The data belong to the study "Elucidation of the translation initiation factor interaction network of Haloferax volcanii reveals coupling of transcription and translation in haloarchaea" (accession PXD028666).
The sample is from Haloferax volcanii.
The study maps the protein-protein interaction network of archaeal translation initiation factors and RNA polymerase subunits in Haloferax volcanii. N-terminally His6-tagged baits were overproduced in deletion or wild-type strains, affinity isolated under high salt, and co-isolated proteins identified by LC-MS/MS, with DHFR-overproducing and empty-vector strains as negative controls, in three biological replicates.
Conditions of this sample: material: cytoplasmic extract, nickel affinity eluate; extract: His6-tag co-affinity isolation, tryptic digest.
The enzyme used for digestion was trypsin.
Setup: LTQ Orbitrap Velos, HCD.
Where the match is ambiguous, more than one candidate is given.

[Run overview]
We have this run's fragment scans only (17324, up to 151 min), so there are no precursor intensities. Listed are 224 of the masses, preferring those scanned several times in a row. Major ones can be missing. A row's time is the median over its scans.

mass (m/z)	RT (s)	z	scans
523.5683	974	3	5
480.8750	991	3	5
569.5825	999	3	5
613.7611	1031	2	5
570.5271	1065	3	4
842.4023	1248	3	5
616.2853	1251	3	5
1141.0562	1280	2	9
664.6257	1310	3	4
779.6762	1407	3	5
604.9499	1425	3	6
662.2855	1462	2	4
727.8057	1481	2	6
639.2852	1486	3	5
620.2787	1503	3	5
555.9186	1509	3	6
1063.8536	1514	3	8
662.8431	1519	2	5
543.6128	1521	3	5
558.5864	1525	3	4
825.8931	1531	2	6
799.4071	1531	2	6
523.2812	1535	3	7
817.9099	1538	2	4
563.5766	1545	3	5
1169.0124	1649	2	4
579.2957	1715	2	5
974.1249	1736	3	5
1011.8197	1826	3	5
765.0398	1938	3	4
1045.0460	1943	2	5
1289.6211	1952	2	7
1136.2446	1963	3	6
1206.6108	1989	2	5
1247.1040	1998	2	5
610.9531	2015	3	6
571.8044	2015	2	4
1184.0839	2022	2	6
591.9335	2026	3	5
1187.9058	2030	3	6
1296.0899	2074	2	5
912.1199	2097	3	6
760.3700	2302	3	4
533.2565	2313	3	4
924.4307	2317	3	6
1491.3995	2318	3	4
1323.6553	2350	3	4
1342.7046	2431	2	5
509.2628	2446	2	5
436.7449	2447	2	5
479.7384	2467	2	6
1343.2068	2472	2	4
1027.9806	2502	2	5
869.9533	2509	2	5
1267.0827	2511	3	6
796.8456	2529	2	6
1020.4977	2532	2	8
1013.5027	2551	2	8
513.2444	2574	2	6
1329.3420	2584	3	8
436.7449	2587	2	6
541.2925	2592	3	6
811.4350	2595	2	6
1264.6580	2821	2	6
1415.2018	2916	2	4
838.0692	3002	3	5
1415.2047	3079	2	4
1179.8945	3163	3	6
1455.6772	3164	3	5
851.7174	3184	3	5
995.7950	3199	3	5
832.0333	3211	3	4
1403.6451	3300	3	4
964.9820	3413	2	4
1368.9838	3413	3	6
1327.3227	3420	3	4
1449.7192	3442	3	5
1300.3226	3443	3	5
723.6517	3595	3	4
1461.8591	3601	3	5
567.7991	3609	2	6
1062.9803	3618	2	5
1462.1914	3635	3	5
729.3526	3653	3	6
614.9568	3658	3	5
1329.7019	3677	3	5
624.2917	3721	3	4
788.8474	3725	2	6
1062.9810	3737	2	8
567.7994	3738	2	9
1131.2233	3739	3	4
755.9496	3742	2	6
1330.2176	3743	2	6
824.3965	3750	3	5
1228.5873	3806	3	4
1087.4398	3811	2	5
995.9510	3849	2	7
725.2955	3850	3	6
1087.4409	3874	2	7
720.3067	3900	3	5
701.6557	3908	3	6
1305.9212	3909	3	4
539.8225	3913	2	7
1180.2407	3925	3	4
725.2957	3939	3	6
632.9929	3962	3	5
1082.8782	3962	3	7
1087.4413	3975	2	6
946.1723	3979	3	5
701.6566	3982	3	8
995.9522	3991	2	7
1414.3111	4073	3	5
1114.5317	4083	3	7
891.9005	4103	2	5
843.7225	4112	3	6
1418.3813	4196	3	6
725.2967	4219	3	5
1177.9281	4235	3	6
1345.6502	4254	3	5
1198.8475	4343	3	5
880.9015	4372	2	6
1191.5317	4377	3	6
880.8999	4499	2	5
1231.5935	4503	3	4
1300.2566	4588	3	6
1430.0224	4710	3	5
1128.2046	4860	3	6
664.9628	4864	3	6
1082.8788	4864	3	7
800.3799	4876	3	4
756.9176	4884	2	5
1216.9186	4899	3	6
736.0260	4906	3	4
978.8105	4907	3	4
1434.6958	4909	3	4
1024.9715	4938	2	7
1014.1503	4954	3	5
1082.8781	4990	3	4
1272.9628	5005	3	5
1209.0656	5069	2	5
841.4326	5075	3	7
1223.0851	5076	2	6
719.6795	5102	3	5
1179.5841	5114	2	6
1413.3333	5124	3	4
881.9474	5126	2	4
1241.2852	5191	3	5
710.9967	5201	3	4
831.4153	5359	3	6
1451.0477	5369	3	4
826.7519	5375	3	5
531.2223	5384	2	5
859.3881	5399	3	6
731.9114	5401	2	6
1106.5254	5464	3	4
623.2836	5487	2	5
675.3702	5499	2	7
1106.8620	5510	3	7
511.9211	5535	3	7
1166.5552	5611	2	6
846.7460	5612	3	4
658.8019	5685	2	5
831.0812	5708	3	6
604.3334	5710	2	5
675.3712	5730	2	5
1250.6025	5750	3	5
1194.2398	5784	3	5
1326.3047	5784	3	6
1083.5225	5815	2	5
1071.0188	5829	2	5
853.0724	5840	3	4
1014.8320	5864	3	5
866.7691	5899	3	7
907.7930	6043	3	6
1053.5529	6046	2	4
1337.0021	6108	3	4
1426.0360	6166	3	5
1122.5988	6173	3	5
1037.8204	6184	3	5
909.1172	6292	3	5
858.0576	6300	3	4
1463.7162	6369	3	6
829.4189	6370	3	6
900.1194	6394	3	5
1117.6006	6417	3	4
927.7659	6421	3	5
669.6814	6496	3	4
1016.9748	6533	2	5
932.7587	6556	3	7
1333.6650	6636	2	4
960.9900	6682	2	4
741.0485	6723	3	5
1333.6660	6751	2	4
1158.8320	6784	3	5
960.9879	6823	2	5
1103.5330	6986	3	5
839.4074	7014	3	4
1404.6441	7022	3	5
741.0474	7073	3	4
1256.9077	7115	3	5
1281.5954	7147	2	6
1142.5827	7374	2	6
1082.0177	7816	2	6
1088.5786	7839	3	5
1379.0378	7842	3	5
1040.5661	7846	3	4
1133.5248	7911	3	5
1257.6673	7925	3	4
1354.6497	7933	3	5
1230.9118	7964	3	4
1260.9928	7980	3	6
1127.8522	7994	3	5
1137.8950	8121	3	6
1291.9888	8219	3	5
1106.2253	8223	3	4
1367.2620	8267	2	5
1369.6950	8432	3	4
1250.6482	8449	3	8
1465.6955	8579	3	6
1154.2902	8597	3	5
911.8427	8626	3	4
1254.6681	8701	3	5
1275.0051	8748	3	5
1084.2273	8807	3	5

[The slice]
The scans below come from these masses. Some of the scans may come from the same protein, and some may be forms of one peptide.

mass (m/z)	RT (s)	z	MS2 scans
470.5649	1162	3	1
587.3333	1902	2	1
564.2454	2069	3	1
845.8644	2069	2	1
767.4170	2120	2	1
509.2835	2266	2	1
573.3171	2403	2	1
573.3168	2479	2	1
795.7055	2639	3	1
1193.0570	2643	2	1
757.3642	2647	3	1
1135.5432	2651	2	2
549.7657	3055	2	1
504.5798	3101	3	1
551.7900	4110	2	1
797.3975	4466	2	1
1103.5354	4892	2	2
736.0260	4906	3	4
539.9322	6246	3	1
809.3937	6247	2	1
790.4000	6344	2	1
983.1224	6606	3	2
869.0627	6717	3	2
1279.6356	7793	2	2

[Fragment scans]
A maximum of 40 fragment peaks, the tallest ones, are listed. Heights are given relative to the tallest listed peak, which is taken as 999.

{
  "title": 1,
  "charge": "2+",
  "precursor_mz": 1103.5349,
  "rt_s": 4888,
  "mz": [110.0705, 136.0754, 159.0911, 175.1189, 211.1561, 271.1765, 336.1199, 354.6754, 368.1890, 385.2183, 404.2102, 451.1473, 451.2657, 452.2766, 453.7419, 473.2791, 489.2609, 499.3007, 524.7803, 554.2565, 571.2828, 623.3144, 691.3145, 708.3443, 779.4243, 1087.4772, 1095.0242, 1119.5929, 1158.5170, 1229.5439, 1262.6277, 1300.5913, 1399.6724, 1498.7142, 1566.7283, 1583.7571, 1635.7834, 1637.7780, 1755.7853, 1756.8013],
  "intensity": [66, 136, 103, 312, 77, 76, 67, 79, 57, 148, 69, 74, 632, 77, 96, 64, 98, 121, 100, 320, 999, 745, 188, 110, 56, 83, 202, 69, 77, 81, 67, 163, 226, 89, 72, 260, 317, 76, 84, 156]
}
Suggested sequence: RVEADHVVAAAWYDGDYLR (prob. 0.99)
Source protein: NAD(P)/FAD-dependent oxidoreductase (JK351_17155, A0A8T5C4U4)
Labelled peaks: imm. H = 110.07, imm. Y = 136.08, imm. W = 159.09, y(1) = 175.12, y(2)-NH3 = 271.18, internal YDG = 336.12, b(3)-NH3 = 368.19, b(3) = 385.22, internal YDGD = 451.15, y(3) = 451.27, b(9)(2+) = 489.26, b(10)(2+) = 524.78, b(5)-NH3 = 554.26, b(5) = 571.28, y(5) = 623.31, b(6)-NH3 = 691.31, b(6) = 708.34, y(8) = 1087.48, precursor-NH3(2+) = 1095.02, b(11) = 1119.59, y(9) = 1158.52, y(10) = 1229.54, y(11) = 1300.59, y(12) = 1399.67, y(13) = 1498.71, b(14)-NH3 = 1566.73, b(14) = 1583.76, y(14) = 1635.78, b(16) = 1755.79, b(16) isotope = 1756.80

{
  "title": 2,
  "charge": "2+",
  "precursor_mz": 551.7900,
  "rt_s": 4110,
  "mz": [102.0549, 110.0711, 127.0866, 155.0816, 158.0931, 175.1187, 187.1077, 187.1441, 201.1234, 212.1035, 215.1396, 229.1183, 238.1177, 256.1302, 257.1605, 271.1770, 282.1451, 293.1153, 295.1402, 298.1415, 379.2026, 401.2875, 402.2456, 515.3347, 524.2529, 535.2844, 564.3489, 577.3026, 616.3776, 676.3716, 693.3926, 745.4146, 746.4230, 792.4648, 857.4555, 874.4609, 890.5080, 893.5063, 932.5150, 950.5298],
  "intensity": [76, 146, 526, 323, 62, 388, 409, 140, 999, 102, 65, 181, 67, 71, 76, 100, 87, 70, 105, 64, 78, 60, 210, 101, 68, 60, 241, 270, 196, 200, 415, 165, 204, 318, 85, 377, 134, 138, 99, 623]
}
Suggested sequence: DIEETLGAVR (prob. 0.99)
Source protein: UPF0145 protein JK351_01350 (JK351_01350, A0A8T5BX32)
Labelled peaks: imm. E = 102.05, y(1)-NH3 = 158.09, y(1) = 175.12, a(2) = 201.12, b(2) = 229.12, y(2)-NH3 = 257.16, y(4) = 402.25, y(5) = 515.33, y(6) = 616.38, y(7) = 745.41, y(8) = 874.46

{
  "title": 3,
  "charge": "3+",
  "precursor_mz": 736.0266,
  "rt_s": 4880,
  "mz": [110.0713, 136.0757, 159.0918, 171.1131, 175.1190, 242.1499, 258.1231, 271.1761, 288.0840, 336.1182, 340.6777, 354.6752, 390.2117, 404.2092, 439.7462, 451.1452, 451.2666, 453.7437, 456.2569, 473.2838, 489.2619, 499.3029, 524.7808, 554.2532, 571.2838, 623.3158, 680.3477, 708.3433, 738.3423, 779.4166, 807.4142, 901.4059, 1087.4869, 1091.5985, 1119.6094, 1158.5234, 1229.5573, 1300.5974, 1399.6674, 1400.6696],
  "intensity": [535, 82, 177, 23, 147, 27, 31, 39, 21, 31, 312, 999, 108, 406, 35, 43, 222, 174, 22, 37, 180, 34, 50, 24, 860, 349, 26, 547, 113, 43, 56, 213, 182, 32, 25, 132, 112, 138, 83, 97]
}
The same neutral mass as scan 1, at another charge and at about the same time. The peaks in common include that scan's y(1), y(3), y(5), y(8), y(9), y(10), y(11) and y(12).
Suggested sequence: RVEADHVVAAAWYDGDYLR (prob. 0.99)
Source protein: NAD(P)/FAD-dependent oxidoreductase (JK351_17155, A0A8T5C4U4)
Labelled peaks: imm. H = 110.07, imm. Y = 136.08, imm. W = 159.09, internal VA = 171.11, y(1) = 175.12, internal VAA = 242.15, internal AW = 258.12, y(2)-NH3 = 271.18, internal DGD = 288.08, internal YDG = 336.12, b(6)(2+) = 354.68, b(7)(2+) = 404.21, internal YDGD = 451.15, y(3) = 451.27, b(8)(2+) = 453.74, b(4) = 456.26, b(9)(2+) = 489.26, b(10)(2+) = 524.78, b(5)-NH3 = 554.25, b(5) = 571.28, y(5) = 623.32, a(6) = 680.35, b(6) = 708.34, y(6) = 738.34, a(7) = 779.42, b(7) = 807.41, y(7) = 901.41, y(8) = 1087.49, y(9) = 1158.52, y(10) = 1229.56, y(11) = 1300.60, y(12) = 1399.67, y(12) isotope = 1400.67

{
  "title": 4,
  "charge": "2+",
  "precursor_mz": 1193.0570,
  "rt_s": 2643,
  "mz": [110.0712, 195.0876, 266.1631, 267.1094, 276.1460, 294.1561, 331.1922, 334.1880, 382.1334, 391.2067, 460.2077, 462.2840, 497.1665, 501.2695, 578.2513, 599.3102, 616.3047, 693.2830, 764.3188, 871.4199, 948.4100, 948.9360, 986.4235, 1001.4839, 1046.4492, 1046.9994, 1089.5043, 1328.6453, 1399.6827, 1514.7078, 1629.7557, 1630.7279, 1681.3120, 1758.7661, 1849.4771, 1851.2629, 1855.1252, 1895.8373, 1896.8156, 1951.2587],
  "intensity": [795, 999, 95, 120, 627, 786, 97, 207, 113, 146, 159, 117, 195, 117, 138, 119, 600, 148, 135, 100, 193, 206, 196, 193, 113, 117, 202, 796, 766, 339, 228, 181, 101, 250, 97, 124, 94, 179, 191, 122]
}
Suggested sequence: HGVPVHEDDAPAASLSADRPASAD (prob. 0.99)
Source protein: UPF0175 family protein (FQA18_07625, A0A558GBV0)
Labelled peaks: imm. H = 110.07, b(2) = 195.09, a(3) = 266.16, internal HE = 267.11, b(3)-H2O = 276.15, b(3) = 294.16, internal PVH = 334.19, internal HED = 382.13, b(4) = 391.21, y(5) = 460.21, internal HEDD = 497.17, y(6) = 616.30, internal PVHEDD = 693.28, b(8) = 871.42, y(19)(2+) = 948.41, b(9) = 986.42, y(11) = 1089.50, y(14) = 1328.65, y(15) = 1399.68, y(16) = 1514.71, y(17) = 1629.76, y(18) = 1758.77, y(19) = 1895.84

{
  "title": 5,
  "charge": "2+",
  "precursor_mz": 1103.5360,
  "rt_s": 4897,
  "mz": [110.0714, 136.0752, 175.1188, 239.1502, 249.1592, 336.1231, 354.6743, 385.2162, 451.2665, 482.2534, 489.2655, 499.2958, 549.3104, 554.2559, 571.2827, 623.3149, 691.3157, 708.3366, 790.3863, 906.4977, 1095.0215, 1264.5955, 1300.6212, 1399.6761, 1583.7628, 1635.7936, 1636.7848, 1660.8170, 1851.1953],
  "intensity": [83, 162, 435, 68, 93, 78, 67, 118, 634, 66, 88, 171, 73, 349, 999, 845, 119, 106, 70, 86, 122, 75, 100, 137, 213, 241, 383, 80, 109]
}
The same neutral mass as scan 3, in a different charge state and at about the same time. The peaks in common include that scan's b(5), b(6), b(9)(2+), y(1), y(3), y(5) and y(12).
Suggested sequence: RVEADHVVAAAWYDGDYLR (prob. 0.99)
Source protein: NAD(P)/FAD-dependent oxidoreductase (JK351_17155, A0A8T5C4U4)
Labelled peaks: imm. H = 110.07, imm. Y = 136.08, y(1) = 175.12, b(2)-NH3 = 239.15, b(3) = 385.22, y(3) = 451.27, b(9)(2+) = 489.27, b(5)-NH3 = 554.26, b(5) = 571.28, y(5) = 623.31, b(6)-NH3 = 691.32, b(6) = 708.34, b(7)-NH3 = 790.39, precursor-NH3(2+) = 1095.02, y(12) = 1399.68, b(14) = 1583.76, y(14) = 1635.79, y(14) isotope = 1636.78

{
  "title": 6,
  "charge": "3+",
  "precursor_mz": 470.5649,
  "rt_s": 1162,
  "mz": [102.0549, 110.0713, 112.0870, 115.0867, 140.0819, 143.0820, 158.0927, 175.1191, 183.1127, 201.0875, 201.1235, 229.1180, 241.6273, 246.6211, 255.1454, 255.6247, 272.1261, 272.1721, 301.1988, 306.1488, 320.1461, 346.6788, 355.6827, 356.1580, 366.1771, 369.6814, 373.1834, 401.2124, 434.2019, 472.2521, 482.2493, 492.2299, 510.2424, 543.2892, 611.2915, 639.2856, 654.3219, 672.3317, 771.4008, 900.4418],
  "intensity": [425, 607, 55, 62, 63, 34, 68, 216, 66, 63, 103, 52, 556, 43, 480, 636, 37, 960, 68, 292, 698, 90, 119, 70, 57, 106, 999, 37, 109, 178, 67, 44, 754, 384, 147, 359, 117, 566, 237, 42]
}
Suggested sequence: RTDHEVEAAEPR (prob. 0.99)
Source protein: NAD(P)/FAD-dependent oxidoreductase (JK351_17155, A0A8T5C4U4)
Labelled peaks: imm. E = 102.05, imm. H = 110.07, imm. R-NH3 = 112.09, internal AA-CO = 115.09, internal AA = 143.08, y(1)-NH3 = 158.09, y(1) = 175.12, internal EA = 201.09, internal EV-CO = 201.12, internal EV = 229.12, b(4)-H2O(2+) = 246.62, y(2)-NH3 = 255.15, b(4)(2+) = 255.62, internal EAA = 272.13, y(2) = 272.17, b(5)(2+) = 320.15, b(3)-NH3 = 356.16, internal HEV = 366.18, b(6)(2+) = 369.68, b(3) = 373.18, y(3) = 401.21, b(7)(2+) = 434.20, y(4) = 472.25, a(4) = 482.25, b(4)-H2O = 492.23, b(4) = 510.24, y(5) = 543.29, a(5) = 611.29, b(5) = 639.29, y(6)-H2O = 654.32, y(6) = 672.33, y(7) = 771.40, y(8) = 900.44

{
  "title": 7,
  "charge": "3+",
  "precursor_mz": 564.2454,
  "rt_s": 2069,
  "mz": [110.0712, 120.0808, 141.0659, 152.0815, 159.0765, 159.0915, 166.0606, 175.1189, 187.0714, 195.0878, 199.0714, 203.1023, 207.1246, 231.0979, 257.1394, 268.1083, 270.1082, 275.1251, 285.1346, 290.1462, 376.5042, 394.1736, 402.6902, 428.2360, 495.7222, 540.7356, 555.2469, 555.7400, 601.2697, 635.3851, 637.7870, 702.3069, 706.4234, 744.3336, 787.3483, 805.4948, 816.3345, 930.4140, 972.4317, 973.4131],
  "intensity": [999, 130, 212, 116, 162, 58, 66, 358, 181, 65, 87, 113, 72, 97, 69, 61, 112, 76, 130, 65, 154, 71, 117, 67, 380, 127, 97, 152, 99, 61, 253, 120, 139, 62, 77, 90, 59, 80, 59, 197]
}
Suggested sequence: ADTEFHGEWGDRDR (prob. 0.99)
Source protein: NAD(P)/FAD-dependent oxidoreductase (JK351_17155, A0A8T5C4U4)
Labelled peaks: imm. H = 110.07, imm. F = 120.08, a(2) = 159.08, imm. W = 159.09, y(1) = 175.12, b(2) = 187.07, internal HG = 195.09, internal TE-CO = 203.10, internal TE = 231.10, internal FH-CO = 257.14, b(3)-H2O = 270.11, internal FH = 285.13, y(2) = 290.15, y(6)-NH3(2+) = 394.17, y(6)(2+) = 402.69, y(3)-H2O = 428.24, y(8)(2+) = 495.72, y(9)-H2O(2+) = 555.25, y(9)-NH3(2+) = 555.74, y(5)-NH3 = 601.27, y(10)(2+) = 637.79, y(11)(2+) = 702.31, y(6)-NH3 = 787.35, y(8)-H2O = 972.43, y(8)-NH3 = 973.41

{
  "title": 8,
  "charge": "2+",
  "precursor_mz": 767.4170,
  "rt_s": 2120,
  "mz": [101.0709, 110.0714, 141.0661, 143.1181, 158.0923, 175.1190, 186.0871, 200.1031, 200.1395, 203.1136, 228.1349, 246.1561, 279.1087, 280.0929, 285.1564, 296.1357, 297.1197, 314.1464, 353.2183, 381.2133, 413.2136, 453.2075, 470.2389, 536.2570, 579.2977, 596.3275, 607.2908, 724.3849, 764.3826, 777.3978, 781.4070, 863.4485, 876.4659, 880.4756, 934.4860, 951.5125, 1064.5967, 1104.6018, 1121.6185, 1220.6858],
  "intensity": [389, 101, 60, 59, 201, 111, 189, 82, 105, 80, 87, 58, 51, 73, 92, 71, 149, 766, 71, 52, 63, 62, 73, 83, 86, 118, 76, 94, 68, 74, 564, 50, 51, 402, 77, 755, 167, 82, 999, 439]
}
Suggested sequence: NAQVGIAVGQGGHVAR (prob. 0.99)
Source protein: NAD(P)/FAD-dependent oxidoreductase (JK351_17155, A0A8T5C4U4)
Labelled peaks: imm. Q = 101.07, imm. H = 110.07, a(2) = 158.09, y(1) = 175.12, b(2) = 186.09, internal AQ = 200.10, internal QV-CO = 200.14, internal QV = 228.13, y(2) = 246.16, internal QVG = 285.16, b(3)-H2O = 296.14, b(3)-NH3 = 297.12, b(3) = 314.15, b(4) = 413.21, b(5)-NH3 = 453.21, b(5) = 470.24, y(6)-NH3 = 579.30, y(6) = 596.33, y(7) = 724.38, y(8)-NH3 = 764.38, y(8) = 781.41, y(9)-NH3 = 863.45, y(9) = 880.48, y(10)-NH3 = 934.49, y(10) = 951.51, y(11) = 1064.60, y(12)-NH3 = 1104.60, y(12) = 1121.62, y(13) = 1220.69

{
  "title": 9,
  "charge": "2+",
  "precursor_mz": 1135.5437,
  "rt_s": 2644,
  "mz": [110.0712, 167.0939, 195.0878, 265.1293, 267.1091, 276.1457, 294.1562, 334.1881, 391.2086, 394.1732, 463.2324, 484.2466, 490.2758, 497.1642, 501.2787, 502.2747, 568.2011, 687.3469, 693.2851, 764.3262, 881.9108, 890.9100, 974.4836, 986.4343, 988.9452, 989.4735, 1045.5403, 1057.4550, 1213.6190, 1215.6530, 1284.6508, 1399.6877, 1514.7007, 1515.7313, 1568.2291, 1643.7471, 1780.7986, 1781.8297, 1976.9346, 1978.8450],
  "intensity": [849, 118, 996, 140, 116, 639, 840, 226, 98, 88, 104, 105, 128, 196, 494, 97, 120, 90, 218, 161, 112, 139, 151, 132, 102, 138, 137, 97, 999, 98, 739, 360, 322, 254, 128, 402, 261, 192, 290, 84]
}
Relative to scan 4, the neutral mass is about 115.03 Da lighter. The peaks in common include scan 4's b(2), b(3), b(4) and b(9). Moved by the same mass: scan 4's y(6) to 501.28 (y(5) here), y(11) to 974.48 (y(10) here), y(14) to 1213.62 (y(13) here), y(15) to 1284.65 (y(14) here), y(16) to 1399.69 (y(15) here).
Suggested sequence: HGVPVHEDDAPAASLSADRPASA (prob. 0.99)
Source protein: UPF0175 family protein (FQA18_07625, A0A558GBV0)
Labelled peaks: imm. H = 110.07, a(2) = 167.09, b(2) = 195.09, internal HE = 267.11, b(3)-H2O = 276.15, b(3) = 294.16, internal PVH = 334.19, b(4) = 391.21, internal PVHE = 463.23, y(5)-NH3 = 484.25, b(5) = 490.28, internal HEDD = 497.16, y(5) = 501.28, y(7) = 687.35, internal PVHEDD = 693.29, y(18)-H2O(2+) = 881.91, y(18)(2+) = 890.91, y(10) = 974.48, b(9) = 986.43, y(11) = 1045.54, b(10) = 1057.46, y(13) = 1213.62, y(14) = 1284.65, y(15) = 1399.69, y(16) = 1514.70, y(17) = 1643.75, y(18) = 1780.80, y(20) = 1976.93

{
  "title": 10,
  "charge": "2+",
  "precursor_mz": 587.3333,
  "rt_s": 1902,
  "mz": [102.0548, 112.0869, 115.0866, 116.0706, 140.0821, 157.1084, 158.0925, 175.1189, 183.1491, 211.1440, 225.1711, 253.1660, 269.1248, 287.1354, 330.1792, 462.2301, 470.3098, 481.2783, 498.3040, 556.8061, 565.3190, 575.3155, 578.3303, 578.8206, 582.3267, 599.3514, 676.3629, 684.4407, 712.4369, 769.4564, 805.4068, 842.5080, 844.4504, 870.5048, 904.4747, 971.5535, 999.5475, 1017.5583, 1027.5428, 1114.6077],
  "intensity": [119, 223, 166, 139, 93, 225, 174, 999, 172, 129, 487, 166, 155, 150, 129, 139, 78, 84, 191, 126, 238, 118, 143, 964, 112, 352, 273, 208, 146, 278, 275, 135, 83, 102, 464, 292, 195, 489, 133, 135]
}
Suggested sequence: RLVETIGTER (prob. 0.99)
Source protein: NAD(P)/FAD-dependent oxidoreductase (JK351_17155, A0A8T5C4U4)
Labelled peaks: imm. E = 102.05, imm. R-NH3 = 112.09, y(1)-H2O = 157.11, y(1)-NH3 = 158.09, y(1) = 175.12, b(2)-NH3 = 253.17, y(2)-NH3 = 287.14, y(4) = 462.23, a(4) = 470.31, b(4)-NH3 = 481.28, b(4) = 498.30, y(5) = 575.32, precursor-H2O(2+) = 578.33, precursor-NH3(2+) = 578.82, b(5)-NH3 = 582.33, b(5) = 599.35, y(6) = 676.36, a(6) = 684.44, b(6) = 712.44, b(7) = 769.46, y(7) = 805.41, a(8) = 842.51, b(8) = 870.50, y(8) = 904.47, a(9) = 971.55, b(9) = 999.55, y(9) = 1017.56

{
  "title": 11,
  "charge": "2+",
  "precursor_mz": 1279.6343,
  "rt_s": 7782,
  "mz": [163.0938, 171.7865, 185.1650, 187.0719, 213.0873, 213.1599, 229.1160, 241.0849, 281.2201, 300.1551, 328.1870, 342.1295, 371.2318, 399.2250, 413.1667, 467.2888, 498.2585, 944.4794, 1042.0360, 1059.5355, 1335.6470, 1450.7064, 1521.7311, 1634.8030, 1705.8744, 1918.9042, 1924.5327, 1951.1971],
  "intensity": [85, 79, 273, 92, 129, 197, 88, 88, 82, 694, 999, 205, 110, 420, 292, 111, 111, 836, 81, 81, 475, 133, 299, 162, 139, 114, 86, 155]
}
Suggested sequence: VLDALPDEALADYLDGRELGGVEQ (prob. 0.90)
Source protein: NAD(P)/FAD-dependent oxidoreductase (JK351_17155, A0A8T5C4U4)
Labelled peaks: a(2) = 185.17, internal DA = 187.07, internal PD = 213.09, b(2) = 213.16, internal LDA = 300.16, b(3) = 328.19, internal PDE = 342.13, a(4) = 371.23, b(4) = 399.23, internal PDEA = 413.17, y(9) = 944.48, y(12) = 1335.65, y(14) = 1521.73, y(15) = 1634.80

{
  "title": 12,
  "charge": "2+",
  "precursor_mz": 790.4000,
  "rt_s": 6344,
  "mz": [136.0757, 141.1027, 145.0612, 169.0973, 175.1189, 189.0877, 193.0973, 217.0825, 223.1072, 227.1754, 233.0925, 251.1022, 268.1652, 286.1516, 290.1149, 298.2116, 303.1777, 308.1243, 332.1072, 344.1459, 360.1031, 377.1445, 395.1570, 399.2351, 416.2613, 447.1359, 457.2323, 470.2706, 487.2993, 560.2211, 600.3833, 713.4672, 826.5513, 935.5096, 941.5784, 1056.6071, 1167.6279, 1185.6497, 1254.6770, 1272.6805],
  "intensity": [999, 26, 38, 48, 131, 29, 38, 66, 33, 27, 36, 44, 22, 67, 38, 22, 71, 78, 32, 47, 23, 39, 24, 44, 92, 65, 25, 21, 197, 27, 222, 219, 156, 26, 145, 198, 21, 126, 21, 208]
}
Suggested sequence: SGYSEDDLLLALQR (prob. 0.99)
Source protein: UPF0175 family protein (FQA18_07625, A0A558GBV0)
Labelled peaks: imm. Y = 136.08, b(2) = 145.06, y(1) = 175.12, internal SE-CO = 189.09, internal SE = 217.08, internal YS-CO = 223.11, internal LL = 227.18, internal YS-H2O = 233.09, internal YS = 251.10, y(2)-NH3 = 286.15, b(3)-H2O = 290.11, internal LLA = 298.21, y(2) = 303.18, b(3) = 308.12, internal SED = 332.11, internal DDL = 344.15, internal EDD = 360.10, b(4)-H2O = 377.14, b(4) = 395.16, y(3)-NH3 = 399.24, y(3) = 416.26, internal SEDD = 447.14, internal DDLL = 457.23, y(4)-NH3 = 470.27, y(4) = 487.30, y(5) = 600.38, y(6) = 713.47, y(7) = 826.55, y(8) = 941.58, y(9) = 1056.61, y(10)-H2O = 1167.63, y(10) = 1185.65, y(11)-H2O = 1254.68, y(11) = 1272.68

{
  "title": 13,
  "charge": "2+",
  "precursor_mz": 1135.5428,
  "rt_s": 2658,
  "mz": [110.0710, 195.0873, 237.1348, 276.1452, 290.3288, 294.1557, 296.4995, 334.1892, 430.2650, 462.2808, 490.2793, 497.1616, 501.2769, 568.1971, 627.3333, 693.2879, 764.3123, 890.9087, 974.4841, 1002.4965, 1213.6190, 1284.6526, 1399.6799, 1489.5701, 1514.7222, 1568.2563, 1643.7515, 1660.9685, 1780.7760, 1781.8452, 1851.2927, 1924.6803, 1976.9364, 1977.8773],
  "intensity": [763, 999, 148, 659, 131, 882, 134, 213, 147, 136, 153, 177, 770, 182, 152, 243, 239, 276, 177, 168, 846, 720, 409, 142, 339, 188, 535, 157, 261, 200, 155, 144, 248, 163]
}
The same precursor as scan 9 and at about the same time. Recurring here: scan 9's y(10), y(13), y(14), y(15), y(16), y(17), y(18)(2+) and y(20).
Suggested sequence: HGVPVHEDDAPAASLSADRPASA (prob. 0.90)
Source protein: UPF0175 family protein (FQA18_07625, A0A558GBV0)
Labelled peaks: imm. H = 110.07, b(2) = 195.09, internal VH = 237.13, b(3)-H2O = 276.15, b(3) = 294.16, internal PVH = 334.19, a(5) = 462.28, b(5) = 490.28, internal HEDD = 497.16, y(5) = 501.28, b(6) = 627.33, internal PVHEDD = 693.29, y(18)(2+) = 890.91, y(10) = 974.48, y(13) = 1213.62, y(14) = 1284.65, y(15) = 1399.68, y(16) = 1514.72, y(17) = 1643.75, y(20) = 1976.94

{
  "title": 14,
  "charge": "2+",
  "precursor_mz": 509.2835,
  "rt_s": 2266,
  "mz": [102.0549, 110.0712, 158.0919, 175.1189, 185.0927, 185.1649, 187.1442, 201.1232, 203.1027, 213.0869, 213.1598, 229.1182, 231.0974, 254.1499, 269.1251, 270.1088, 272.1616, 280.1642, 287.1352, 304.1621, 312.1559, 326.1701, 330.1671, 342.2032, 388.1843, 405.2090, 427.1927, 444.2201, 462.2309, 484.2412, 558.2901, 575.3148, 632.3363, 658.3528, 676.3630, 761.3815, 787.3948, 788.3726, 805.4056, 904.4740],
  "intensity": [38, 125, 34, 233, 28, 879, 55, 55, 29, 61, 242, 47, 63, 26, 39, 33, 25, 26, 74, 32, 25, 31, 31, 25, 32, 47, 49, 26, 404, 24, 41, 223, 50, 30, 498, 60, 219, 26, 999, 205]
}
Compared with scan 10, this peptide measures about 156.10 Da lighter. The peaks in common include that scan's y(1), y(4), y(5), y(6), y(7) and y(8). Moved by the same mass: scan 10's b(4) to 342.20 (b(3) here).
Suggested sequence: LVETIGTER (prob. 0.99)
Source protein: NAD(P)/FAD-dependent oxidoreductase (JK351_17155, A0A8T5C4U4)
Labelled peaks: imm. E = 102.05, y(1)-NH3 = 158.09, y(1) = 175.12, a(2) = 185.16, internal VE-CO = 201.12, internal ET-CO = 203.10, internal ET-H2O = 213.09, b(2) = 213.16, internal VE = 229.12, internal ET = 231.10, internal TIG-H2O = 254.15, internal TIG = 272.16, y(2)-NH3 = 287.14, y(2) = 304.16, internal VET-H2O = 312.16, internal VET = 330.17, b(3) = 342.20, y(3)-NH3 = 388.18, y(3) = 405.21, y(4)-H2O = 444.22, y(4) = 462.23, y(5)-NH3 = 558.29, y(5) = 575.31, y(6)-H2O = 658.35, y(6) = 676.36, y(7)-H2O = 787.39, y(7)-NH3 = 788.37, y(7) = 805.41, y(8) = 904.47

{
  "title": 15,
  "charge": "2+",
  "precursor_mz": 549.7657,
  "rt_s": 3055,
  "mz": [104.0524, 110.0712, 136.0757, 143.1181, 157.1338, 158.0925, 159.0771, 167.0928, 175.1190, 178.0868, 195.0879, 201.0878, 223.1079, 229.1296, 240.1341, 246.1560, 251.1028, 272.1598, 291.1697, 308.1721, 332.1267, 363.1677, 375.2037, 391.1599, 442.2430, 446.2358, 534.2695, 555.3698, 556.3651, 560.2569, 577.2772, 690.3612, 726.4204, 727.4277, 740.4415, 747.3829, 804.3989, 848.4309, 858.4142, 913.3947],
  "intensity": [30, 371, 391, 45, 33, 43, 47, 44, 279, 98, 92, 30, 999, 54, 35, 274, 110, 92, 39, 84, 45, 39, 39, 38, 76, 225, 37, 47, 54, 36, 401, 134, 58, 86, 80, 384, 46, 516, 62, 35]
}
Suggested sequence: SYTGLMAEAR (prob. 0.99)
Source protein: UPF0145 protein JK351_01350 (JK351_01350, A0A8T5BX32)
Labelled peaks: imm. M = 104.05, imm. Y = 136.08, y(1)-NH3 = 158.09, internal TG = 159.08, y(1) = 175.12, internal AE = 201.09, a(2) = 223.11, y(2)-NH3 = 229.13, y(2) = 246.16, b(2) = 251.10, internal TGL = 272.16, internal MAE = 332.13, b(4)-H2O = 391.16, y(4) = 446.24, y(5) = 577.28, y(6) = 690.36, y(7) = 747.38, y(8) = 848.43

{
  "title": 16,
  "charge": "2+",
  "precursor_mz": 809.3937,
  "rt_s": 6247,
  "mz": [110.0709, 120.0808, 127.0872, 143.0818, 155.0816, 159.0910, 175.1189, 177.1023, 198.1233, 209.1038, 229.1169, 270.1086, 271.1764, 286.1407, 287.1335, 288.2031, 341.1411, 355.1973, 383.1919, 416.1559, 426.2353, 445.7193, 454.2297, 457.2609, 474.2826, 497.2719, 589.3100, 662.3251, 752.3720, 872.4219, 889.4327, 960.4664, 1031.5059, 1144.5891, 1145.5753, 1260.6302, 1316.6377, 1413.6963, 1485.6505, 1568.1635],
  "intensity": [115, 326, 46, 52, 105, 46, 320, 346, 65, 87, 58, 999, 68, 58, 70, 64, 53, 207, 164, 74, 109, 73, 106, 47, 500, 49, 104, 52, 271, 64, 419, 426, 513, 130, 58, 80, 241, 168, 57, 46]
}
Suggested sequence: GFPGDLAAHYDWLR (prob. 0.99)
Source protein: NAD(P)/FAD-dependent oxidoreductase (JK351_17155, A0A8T5C4U4)
Labelled peaks: imm. H = 110.07, imm. F = 120.08, internal PG-CO = 127.09, internal AA = 143.08, internal PG = 155.08, imm. W = 159.09, y(1) = 175.12, a(2) = 177.10, internal AH = 209.10, internal DL = 229.12, internal PGD = 270.11, y(2)-NH3 = 271.18, internal GDL = 286.14, y(2) = 288.20, internal PGDL = 383.19, internal HYD = 416.16, internal PGDLA = 454.23, y(3)-NH3 = 457.26, y(3) = 474.28, y(4) = 589.31, y(5) = 752.37, y(6) = 889.43, y(7) = 960.47, y(8) = 1031.51, y(9) = 1144.59, y(11) = 1316.64, y(12) = 1413.70

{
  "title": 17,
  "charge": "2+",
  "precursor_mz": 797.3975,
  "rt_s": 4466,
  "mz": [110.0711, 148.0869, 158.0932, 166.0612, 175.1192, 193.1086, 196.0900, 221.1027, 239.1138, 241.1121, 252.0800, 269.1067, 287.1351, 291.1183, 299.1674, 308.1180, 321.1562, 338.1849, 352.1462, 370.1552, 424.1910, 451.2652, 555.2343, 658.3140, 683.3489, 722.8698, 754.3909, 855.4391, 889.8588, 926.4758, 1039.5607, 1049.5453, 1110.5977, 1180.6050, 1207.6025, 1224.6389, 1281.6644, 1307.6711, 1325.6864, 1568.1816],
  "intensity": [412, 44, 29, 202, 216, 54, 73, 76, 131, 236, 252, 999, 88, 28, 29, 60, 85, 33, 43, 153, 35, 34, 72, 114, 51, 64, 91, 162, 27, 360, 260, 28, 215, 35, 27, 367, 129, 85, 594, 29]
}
Suggested sequence: MHTNALATAMTLYR (prob. 0.99)
Source protein: UPF0175 family protein (FQA18_07625, A0A558GBV0)
Labelled peaks: imm. H = 110.07, y(1)-NH3 = 158.09, y(1) = 175.12, internal HT-H2O = 221.10, internal HT = 239.11, a(2) = 241.11, b(2) = 269.11, internal TNA = 287.14, y(2)-NH3 = 321.16, y(2) = 338.18, b(3)-H2O = 352.15, b(3) = 370.16, internal HTNA = 424.19, y(3) = 451.27, b(5) = 555.23, y(5) = 683.35, y(13)-H2O(2+) = 722.87, y(6) = 754.39, y(7) = 855.44, y(8) = 926.48, y(9) = 1039.56, y(10) = 1110.60, y(11)-NH3 = 1207.60, y(11) = 1224.64, y(12)-H2O = 1307.67, y(12) = 1325.69

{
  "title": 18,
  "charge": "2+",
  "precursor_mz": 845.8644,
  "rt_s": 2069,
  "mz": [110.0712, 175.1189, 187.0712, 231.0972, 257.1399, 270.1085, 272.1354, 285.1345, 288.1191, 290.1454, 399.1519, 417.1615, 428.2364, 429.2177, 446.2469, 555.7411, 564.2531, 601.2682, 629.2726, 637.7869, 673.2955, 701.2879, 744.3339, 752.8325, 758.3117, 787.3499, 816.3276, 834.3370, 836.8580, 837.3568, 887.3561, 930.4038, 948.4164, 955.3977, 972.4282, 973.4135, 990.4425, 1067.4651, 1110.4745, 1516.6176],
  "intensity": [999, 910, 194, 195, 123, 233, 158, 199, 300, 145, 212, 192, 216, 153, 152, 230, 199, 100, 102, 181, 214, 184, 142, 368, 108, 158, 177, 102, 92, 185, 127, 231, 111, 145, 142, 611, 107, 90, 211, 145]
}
The same neutral mass as scan 7, in a different charge state and at about the same time. The peaks in common include that scan's b(2), y(1), y(2) and y(10)(2+).
Suggested sequence: ADTEFHGEWGDRDR (prob. 0.99)
Source protein: NAD(P)/FAD-dependent oxidoreductase (JK351_17155, A0A8T5C4U4)
Labelled peaks: imm. H = 110.07, y(1) = 175.12, b(2) = 187.07, internal TE = 231.10, internal FH-CO = 257.14, b(3)-H2O = 270.11, y(2)-H2O = 272.14, internal FH = 285.13, b(3) = 288.12, y(2) = 290.15, b(4)-H2O = 399.15, b(4) = 417.16, y(3)-H2O = 428.24, y(3)-NH3 = 429.22, y(3) = 446.25, y(9)-NH3(2+) = 555.74, y(9)(2+) = 564.25, y(5)-NH3 = 601.27, y(10)-NH3(2+) = 629.27, y(10)(2+) = 637.79, a(6) = 673.30, b(6) = 701.29, y(12)(2+) = 752.83, b(7) = 758.31, y(6)-NH3 = 787.35, precursor-H2O(2+) = 836.86, precursor-NH3(2+) = 837.36, b(8) = 887.36, y(8)-H2O = 972.43, y(8)-NH3 = 973.41, y(8) = 990.44, y(9)-NH3 = 1110.47, b(13) = 1516.62

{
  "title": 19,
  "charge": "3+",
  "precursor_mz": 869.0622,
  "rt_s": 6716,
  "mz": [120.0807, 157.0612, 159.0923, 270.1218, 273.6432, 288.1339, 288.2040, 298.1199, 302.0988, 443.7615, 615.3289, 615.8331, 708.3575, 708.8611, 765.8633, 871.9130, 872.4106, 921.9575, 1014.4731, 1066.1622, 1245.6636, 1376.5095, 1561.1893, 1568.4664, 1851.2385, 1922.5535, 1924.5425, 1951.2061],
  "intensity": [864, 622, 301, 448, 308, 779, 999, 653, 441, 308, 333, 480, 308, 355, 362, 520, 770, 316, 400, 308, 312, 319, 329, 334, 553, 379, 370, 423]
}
Suggested sequence: EWFDGEVPDDADLDDERLAELR (prob. 0.90)
Source protein: NAD(P)/FAD-dependent oxidoreductase (JK351_17155, A0A8T5C4U4)
Labelled peaks: imm. F = 120.08, imm. W = 159.09, a(2) = 288.13, y(2) = 288.20, b(2)-H2O = 298.12, internal DGE = 302.10, y(7)(2+) = 443.76, y(10)(2+) = 615.33, y(10)(2+) isotope = 615.83, y(12)(2+) = 708.36, y(12)(2+) isotope = 708.86, y(13)(2+) = 765.86, y(15)(2+) = 871.91, y(15)(2+) isotope = 872.41, y(18)(2+) = 1014.47, b(12) = 1376.51

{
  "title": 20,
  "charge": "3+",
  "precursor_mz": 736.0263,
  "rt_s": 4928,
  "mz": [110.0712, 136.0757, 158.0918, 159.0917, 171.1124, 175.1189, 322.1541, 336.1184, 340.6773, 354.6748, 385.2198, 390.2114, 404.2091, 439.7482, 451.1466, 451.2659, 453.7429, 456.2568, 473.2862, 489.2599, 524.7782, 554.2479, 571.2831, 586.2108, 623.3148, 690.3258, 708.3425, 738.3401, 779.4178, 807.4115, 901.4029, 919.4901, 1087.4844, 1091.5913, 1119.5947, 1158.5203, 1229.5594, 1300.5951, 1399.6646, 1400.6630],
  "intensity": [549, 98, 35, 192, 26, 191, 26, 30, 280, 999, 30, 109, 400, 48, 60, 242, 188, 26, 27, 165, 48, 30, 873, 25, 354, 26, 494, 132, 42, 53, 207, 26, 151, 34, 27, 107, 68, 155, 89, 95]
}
Same neutral mass as scan 5, in a different charge state. Shared peaks include scan 5's b(3), b(5), b(6), b(9)(2+), y(1), y(3), y(5) and y(12).
Suggested sequence: RVEADHVVAAAWYDGDYLR (prob. 0.99)
Source protein: NAD(P)/FAD-dependent oxidoreductase (JK351_17155, A0A8T5C4U4)
Labelled peaks: imm. H = 110.07, imm. Y = 136.08, y(1)-NH3 = 158.09, imm. W = 159.09, internal VA = 171.11, y(1) = 175.12, internal YDG = 336.12, b(6)(2+) = 354.67, b(3) = 385.22, b(7)(2+) = 404.21, internal YDGD = 451.15, y(3) = 451.27, b(8)(2+) = 453.74, b(4) = 456.26, b(9)(2+) = 489.26, b(10)(2+) = 524.78, b(5) = 571.28, y(5) = 623.31, b(6)-H2O = 690.33, b(6) = 708.34, y(6) = 738.34, a(7) = 779.42, b(7) = 807.41, y(7) = 901.40, y(8) = 1087.48, a(11) = 1091.59, b(11) = 1119.59, y(9) = 1158.52, y(10) = 1229.56, y(11) = 1300.60, y(12) = 1399.66, y(12) isotope = 1400.66

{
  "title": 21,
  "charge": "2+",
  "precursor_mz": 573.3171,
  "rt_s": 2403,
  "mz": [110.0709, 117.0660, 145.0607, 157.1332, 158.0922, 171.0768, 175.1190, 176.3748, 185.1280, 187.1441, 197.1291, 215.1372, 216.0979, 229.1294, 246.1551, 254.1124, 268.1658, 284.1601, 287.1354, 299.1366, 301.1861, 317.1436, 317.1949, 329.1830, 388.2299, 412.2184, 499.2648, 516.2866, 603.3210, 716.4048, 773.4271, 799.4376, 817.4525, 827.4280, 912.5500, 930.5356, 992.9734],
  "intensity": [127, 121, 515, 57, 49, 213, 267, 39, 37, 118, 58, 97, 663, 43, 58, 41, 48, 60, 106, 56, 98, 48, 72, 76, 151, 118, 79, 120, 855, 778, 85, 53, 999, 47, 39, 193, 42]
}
Suggested sequence: SGALTLSQAAAR (prob. 0.99)
Source protein: UPF0175 family protein (FQA18_07625, A0A558GBV0)
Labelled peaks: a(2) = 117.07, b(2) = 145.06, internal AL-CO = 157.13, y(1)-NH3 = 158.09, y(1) = 175.12, internal AL = 185.13, internal LT-CO = 187.14, internal LT-H2O = 197.13, internal LT = 215.14, b(3) = 216.10, y(2)-NH3 = 229.13, y(2) = 246.16, internal SQA = 287.14, a(4) = 301.19, y(3) = 317.19, b(4) = 329.18, y(4) = 388.23, b(5)-H2O = 412.22, y(5)-NH3 = 499.26, y(5) = 516.29, y(6) = 603.32, y(7) = 716.40, y(8)-H2O = 799.44, y(8) = 817.45, y(9) = 930.54

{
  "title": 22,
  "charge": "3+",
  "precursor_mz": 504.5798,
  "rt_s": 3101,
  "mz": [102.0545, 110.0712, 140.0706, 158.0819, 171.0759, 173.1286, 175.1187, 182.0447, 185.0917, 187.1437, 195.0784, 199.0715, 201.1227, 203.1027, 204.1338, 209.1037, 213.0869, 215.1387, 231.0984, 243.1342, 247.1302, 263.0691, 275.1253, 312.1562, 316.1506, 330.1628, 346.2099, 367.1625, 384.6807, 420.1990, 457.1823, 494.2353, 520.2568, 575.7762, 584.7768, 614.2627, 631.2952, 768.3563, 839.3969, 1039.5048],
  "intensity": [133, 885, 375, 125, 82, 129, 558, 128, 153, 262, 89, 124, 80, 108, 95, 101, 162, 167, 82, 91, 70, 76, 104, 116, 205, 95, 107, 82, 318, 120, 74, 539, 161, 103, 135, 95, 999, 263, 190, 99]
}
Suggested sequence: ETIESLAHHGFDR (prob. 0.99)
Source protein: Creatininase family protein (JK351_07010, A0A8T5C0P5)
Labelled peaks: a(1) = 102.05, imm. H = 110.07, internal SL-CO = 173.13, y(1) = 175.12, internal TI-CO = 187.14, internal SL = 201.12, a(2) = 203.10, internal AH = 209.10, b(2)-H2O = 213.09, internal TI = 215.14, b(2) = 231.10, internal IE = 243.13, internal HH-CO = 247.13, internal HH = 275.13, y(5)(2+) = 316.15, y(6)(2+) = 384.68, y(7)(2+) = 420.20, internal HGFD = 457.18, y(4) = 494.24, y(9)(2+) = 520.26, y(10)-H2O(2+) = 575.78, y(10)(2+) = 584.78, y(5)-NH3 = 614.26, y(5) = 631.30, y(6) = 768.36, y(7) = 839.40, y(9) = 1039.50

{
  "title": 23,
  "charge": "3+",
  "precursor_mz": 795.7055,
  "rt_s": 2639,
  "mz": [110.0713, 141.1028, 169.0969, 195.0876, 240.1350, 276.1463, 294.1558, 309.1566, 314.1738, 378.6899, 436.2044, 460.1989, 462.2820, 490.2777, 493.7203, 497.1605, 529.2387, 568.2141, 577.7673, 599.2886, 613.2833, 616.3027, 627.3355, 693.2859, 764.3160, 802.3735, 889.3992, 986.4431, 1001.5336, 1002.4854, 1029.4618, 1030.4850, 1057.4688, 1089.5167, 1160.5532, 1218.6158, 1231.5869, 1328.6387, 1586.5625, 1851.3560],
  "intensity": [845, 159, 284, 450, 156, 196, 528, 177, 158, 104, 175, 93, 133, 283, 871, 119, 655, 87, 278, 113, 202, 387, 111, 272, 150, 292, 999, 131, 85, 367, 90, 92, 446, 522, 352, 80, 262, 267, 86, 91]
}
The same neutral mass as scan 4, at another charge and at about the same time. The peaks in common include that scan's b(2), b(3), y(5), y(6), y(11) and y(14).
Suggested sequence: HGVPVHEDDAPAASLSADRPASAD (prob. 0.99)
Source protein: UPF0175 family protein (FQA18_07625, A0A558GBV0)
Labelled peaks: imm. H = 110.07, internal AP-CO = 141.10, internal AP = 169.10, b(2) = 195.09, internal APA = 240.14, b(3)-H2O = 276.15, b(3) = 294.16, b(6)(2+) = 314.17, b(7)(2+) = 378.69, b(8)(2+) = 436.20, y(5) = 460.20, a(5) = 462.28, b(5) = 490.28, b(9)(2+) = 493.72, internal HEDD = 497.16, b(10)(2+) = 529.24, b(11)(2+) = 577.77, b(12)(2+) = 613.28, y(6) = 616.30, b(6) = 627.34, internal PVHEDD = 693.29, y(8) = 802.37, y(9) = 889.40, y(10) = 1002.49, b(10) = 1057.47, y(11) = 1089.52, y(12) = 1160.55, y(13) = 1231.59, y(14) = 1328.64

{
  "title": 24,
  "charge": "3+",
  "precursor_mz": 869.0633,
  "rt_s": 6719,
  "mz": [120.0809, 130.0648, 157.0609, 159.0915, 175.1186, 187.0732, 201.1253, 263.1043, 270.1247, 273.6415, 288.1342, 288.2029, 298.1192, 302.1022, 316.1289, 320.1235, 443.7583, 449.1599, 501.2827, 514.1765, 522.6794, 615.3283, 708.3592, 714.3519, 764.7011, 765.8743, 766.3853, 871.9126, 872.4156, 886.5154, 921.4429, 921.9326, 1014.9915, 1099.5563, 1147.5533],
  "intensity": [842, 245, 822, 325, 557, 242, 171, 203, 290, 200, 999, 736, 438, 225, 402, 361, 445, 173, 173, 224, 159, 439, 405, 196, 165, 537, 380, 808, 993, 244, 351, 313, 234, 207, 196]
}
Same precursor as scan 19 and at about the same time. The peaks in common include scan 19's y(2), y(7)(2+), y(10)(2+), y(12)(2+), y(13)(2+) and y(15)(2+).
Suggested sequence: EWFDGEVPDDADLDDERLAELR (prob. 0.90)
Source protein: NAD(P)/FAD-dependent oxidoreductase (JK351_17155, A0A8T5C4U4)
Labelled peaks: imm. F = 120.08, imm. W = 159.09, y(1) = 175.12, internal GE = 187.07, internal FD = 263.10, a(2) = 288.13, y(2) = 288.20, b(2)-H2O = 298.12, b(2) = 316.13, internal FDG = 320.12, y(7)(2+) = 443.76, internal PDDAD = 514.18, y(10)(2+) = 615.33, y(12)(2+) = 708.36, y(13)(2+) = 765.87, y(15)(2+) = 871.91, y(15)(2+) isotope = 872.42, y(7) = 886.52, y(16)(2+) = 921.44

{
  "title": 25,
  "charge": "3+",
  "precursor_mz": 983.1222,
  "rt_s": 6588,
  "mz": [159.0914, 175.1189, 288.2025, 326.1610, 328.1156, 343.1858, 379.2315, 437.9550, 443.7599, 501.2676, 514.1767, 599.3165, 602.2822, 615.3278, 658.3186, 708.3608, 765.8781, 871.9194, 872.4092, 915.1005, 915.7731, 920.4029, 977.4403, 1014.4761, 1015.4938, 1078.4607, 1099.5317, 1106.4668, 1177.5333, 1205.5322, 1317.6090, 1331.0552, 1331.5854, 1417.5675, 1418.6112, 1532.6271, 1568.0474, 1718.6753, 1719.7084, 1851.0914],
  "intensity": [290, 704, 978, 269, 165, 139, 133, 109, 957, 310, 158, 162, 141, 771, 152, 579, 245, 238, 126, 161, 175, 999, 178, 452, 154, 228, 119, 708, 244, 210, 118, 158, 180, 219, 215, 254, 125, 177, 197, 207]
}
Relative to scan 24, this peptide measures about 342.18 Da heavier. Recurring here: that scan's y(1), y(2), y(7)(2+), y(10)(2+), y(12)(2+), y(13)(2+) and y(15)(2+). Moved by the same mass: scan 24's b(2) to 658.32 (b(4) here).
Suggested sequence: WREWFDGEVPDDADLDDERLAELR (prob. 0.99)
Source protein: NAD(P)/FAD-dependent oxidoreductase (JK351_17155, A0A8T5C4U4)
Labelled peaks: imm. W = 159.09, y(1) = 175.12, y(2) = 288.20, b(2)-NH3 = 326.16, internal PDD = 328.12, b(2) = 343.19, y(6)(2+) = 379.23, y(7)(2+) = 443.76, y(8)(2+) = 501.27, internal PDDAD = 514.18, y(10)(2+) = 615.33, b(4) = 658.32, y(12)(2+) = 708.36, y(13)(2+) = 765.88, y(15)(2+) = 871.92, b(6) = 920.40, b(7) = 977.44, y(18)(2+) = 1014.48, y(9)-NH3 = 1099.53, b(8) = 1106.47, a(9) = 1177.53, b(9) = 1205.53, b(12) = 1532.63, b(14) = 1718.68

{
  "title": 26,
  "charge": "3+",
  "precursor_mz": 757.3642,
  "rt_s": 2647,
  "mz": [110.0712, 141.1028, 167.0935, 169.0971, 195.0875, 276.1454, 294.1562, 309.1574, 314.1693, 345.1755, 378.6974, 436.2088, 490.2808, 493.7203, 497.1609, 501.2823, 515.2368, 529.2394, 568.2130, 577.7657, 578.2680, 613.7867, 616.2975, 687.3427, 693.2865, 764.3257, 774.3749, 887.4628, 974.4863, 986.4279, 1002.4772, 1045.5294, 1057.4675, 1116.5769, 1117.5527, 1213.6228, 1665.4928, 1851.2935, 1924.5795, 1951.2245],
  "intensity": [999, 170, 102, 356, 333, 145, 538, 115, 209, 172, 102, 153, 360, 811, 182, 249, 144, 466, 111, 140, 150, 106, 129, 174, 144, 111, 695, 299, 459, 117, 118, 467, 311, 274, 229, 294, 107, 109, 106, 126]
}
The same neutral mass as scan 13, at another charge and at about the same time. Shared peaks include that scan's b(2), b(3), b(5), y(5), y(10) and y(13).
Suggested sequence: HGVPVHEDDAPAASLSADRPASA (prob. 0.99)
Source protein: UPF0175 family protein (FQA18_07625, A0A558GBV0)
Labelled peaks: imm. H = 110.07, internal AP-CO = 141.10, a(2) = 167.09, internal AP = 169.10, b(2) = 195.09, b(3)-H2O = 276.15, b(3) = 294.16, b(6)(2+) = 314.17, y(4) = 345.18, b(7)(2+) = 378.70, b(8)(2+) = 436.21, b(5) = 490.28, b(9)(2+) = 493.72, internal HEDD = 497.16, y(5) = 501.28, b(10)(2+) = 529.24, b(11)(2+) = 577.77, b(11)(2+) isotope = 578.27, y(6) = 616.30, y(7) = 687.34, internal PVHEDD = 693.29, y(8) = 774.37, y(9) = 887.46, y(10) = 974.49, b(9) = 986.43, y(11) = 1045.53, b(10) = 1057.47, y(12) = 1116.58, y(13) = 1213.62

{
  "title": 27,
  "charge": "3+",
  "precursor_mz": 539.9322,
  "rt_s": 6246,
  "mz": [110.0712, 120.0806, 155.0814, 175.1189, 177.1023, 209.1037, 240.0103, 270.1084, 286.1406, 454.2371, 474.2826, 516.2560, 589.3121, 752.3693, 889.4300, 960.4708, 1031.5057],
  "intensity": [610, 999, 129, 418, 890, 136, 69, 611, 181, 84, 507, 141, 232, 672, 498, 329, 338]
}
Same neutral mass as scan 16, in a different charge state and at about the same time. Shared peaks include scan 16's y(1), y(3), y(4), y(5), y(6), y(7) and y(8).
Suggested sequence: GFPGDLAAHYDWLR (prob. 0.99)
Source protein: NAD(P)/FAD-dependent oxidoreductase (JK351_17155, A0A8T5C4U4)
Labelled peaks: imm. H = 110.07, imm. F = 120.08, internal PG = 155.08, y(1) = 175.12, a(2) = 177.10, internal AH = 209.10, internal PGD = 270.11, internal GDL = 286.14, y(3) = 474.28, y(8)(2+) = 516.26, y(4) = 589.31, y(5) = 752.37, y(6) = 889.43, y(7) = 960.47, y(8) = 1031.51

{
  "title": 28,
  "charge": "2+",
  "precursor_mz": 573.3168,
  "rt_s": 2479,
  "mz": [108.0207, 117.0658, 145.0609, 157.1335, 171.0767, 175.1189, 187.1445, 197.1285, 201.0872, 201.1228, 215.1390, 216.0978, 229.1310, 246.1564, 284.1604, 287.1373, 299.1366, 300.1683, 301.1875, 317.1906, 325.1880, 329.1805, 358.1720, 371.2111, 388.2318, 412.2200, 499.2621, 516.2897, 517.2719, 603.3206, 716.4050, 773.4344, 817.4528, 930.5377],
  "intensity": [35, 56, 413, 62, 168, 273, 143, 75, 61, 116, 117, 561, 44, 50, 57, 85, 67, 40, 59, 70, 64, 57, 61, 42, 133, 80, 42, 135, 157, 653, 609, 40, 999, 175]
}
Same precursor as scan 21. Recurring here: scan 21's y(2), y(3), y(4), y(5), y(6), y(7), y(8) and y(9).
Suggested sequence: SGALTLSQAAAR (prob. 0.99)
Source protein: UPF0175 family protein (FQA18_07625, A0A558GBV0)
Labelled peaks: a(2) = 117.07, b(2) = 145.06, y(1) = 175.12, internal LT-CO = 187.14, internal LT-H2O = 197.13, internal LS = 201.12, internal LT = 215.14, b(3) = 216.10, y(2)-NH3 = 229.13, y(2) = 246.16, internal SQA = 287.14, y(3)-NH3 = 300.17, a(4) = 301.19, y(3) = 317.19, b(4) = 329.18, internal SQAA = 358.17, y(4) = 388.23, b(5)-H2O = 412.22, y(5)-NH3 = 499.26, y(5) = 516.29, y(6) = 603.32, y(7) = 716.41, y(8) = 817.45, y(9) = 930.54

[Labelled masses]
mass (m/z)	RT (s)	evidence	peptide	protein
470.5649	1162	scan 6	RTDHEVEAAEPR	NAD(P)/FAD-dependent oxidoreductase (A0A8T5C4U4)
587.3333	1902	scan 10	RLVETIGTER	NAD(P)/FAD-dependent oxidoreductase (A0A8T5C4U4)
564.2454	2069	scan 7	ADTEFHGEWGDRDR	NAD(P)/FAD-dependent oxidoreductase (A0A8T5C4U4)
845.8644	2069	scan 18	ADTEFHGEWGDRDR	NAD(P)/FAD-dependent oxidoreductase (A0A8T5C4U4)
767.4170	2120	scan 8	NAQVGIAVGQGGHVAR	NAD(P)/FAD-dependent oxidoreductase (A0A8T5C4U4)
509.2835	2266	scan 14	LVETIGTER	NAD(P)/FAD-dependent oxidoreductase (A0A8T5C4U4)
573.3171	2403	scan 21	SGALTLSQAAAR	UPF0175 family protein (A0A558GBV0)
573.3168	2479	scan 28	SGALTLSQAAAR	UPF0175 family protein (A0A558GBV0)
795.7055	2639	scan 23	HGVPVHEDDAPAASLSADRPASAD	UPF0175 family protein (A0A558GBV0)
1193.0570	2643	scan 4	HGVPVHEDDAPAASLSADRPASAD	UPF0175 family protein (A0A558GBV0)
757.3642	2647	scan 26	HGVPVHEDDAPAASLSADRPASA	UPF0175 family protein (A0A558GBV0)
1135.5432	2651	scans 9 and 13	HGVPVHEDDAPAASLSADRPASA	UPF0175 family protein (A0A558GBV0)
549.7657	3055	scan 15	SYTGLMAEAR	UPF0145 protein JK351_01350 (A0A8T5BX32)
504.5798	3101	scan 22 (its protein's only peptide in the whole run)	ETIESLAHHGFDR	Creatininase family protein (A0A8T5C0P5) (rests on one peptide)
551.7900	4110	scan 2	DIEETLGAVR	UPF0145 protein JK351_01350 (A0A8T5BX32)
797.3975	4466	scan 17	MHTNALATAMTLYR	UPF0175 family protein (A0A558GBV0)
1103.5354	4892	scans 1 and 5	RVEADHVVAAAWYDGDYLR	NAD(P)/FAD-dependent oxidoreductase (A0A8T5C4U4)
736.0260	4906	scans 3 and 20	RVEADHVVAAAWYDGDYLR	NAD(P)/FAD-dependent oxidoreductase (A0A8T5C4U4)
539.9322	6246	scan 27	GFPGDLAAHYDWLR	NAD(P)/FAD-dependent oxidoreductase (A0A8T5C4U4)
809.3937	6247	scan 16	GFPGDLAAHYDWLR	NAD(P)/FAD-dependent oxidoreductase (A0A8T5C4U4)
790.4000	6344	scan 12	SGYSEDDLLLALQR	UPF0175 family protein (A0A558GBV0)
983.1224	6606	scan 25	WREWFDGEVPDDADLDDERLAELR	NAD(P)/FAD-dependent oxidoreductase (A0A8T5C4U4)
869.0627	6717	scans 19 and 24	EWFDGEVPDDADLDDERLAELR	NAD(P)/FAD-dependent oxidoreductase (A0A8T5C4U4)
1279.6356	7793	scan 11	VLDALPDEALADYLDGRELGGVEQ	NAD(P)/FAD-dependent oxidoreductase (A0A8T5C4U4)

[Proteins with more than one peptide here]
- Scans 1, 3, 5, 6, 7, 8, 10, 11, 14, 16, 18, 19, 20, 24, 25 and 27: 10 peptides of NAD(P)/FAD-dependent oxidoreductase (JK351_17155, A0A8T5C4U4). These scans cover residues 126-144, 192-207, 218-269, 281-292 and 296-329 of its 329 residues.
- Scans 2 and 15: 2 peptides of UPF0145 protein JK351_01350 (JK351_01350, A0A8T5BX32). These scans cover residues 13-22 and 49-58 of its 124 residues.
- Scans 4, 9, 12, 13, 17, 21, 23, 26 and 28: 5 peptides of UPF0175 family protein (FQA18_07625, A0A558GBV0). These scans cover residues 1-64 of its 64 residues.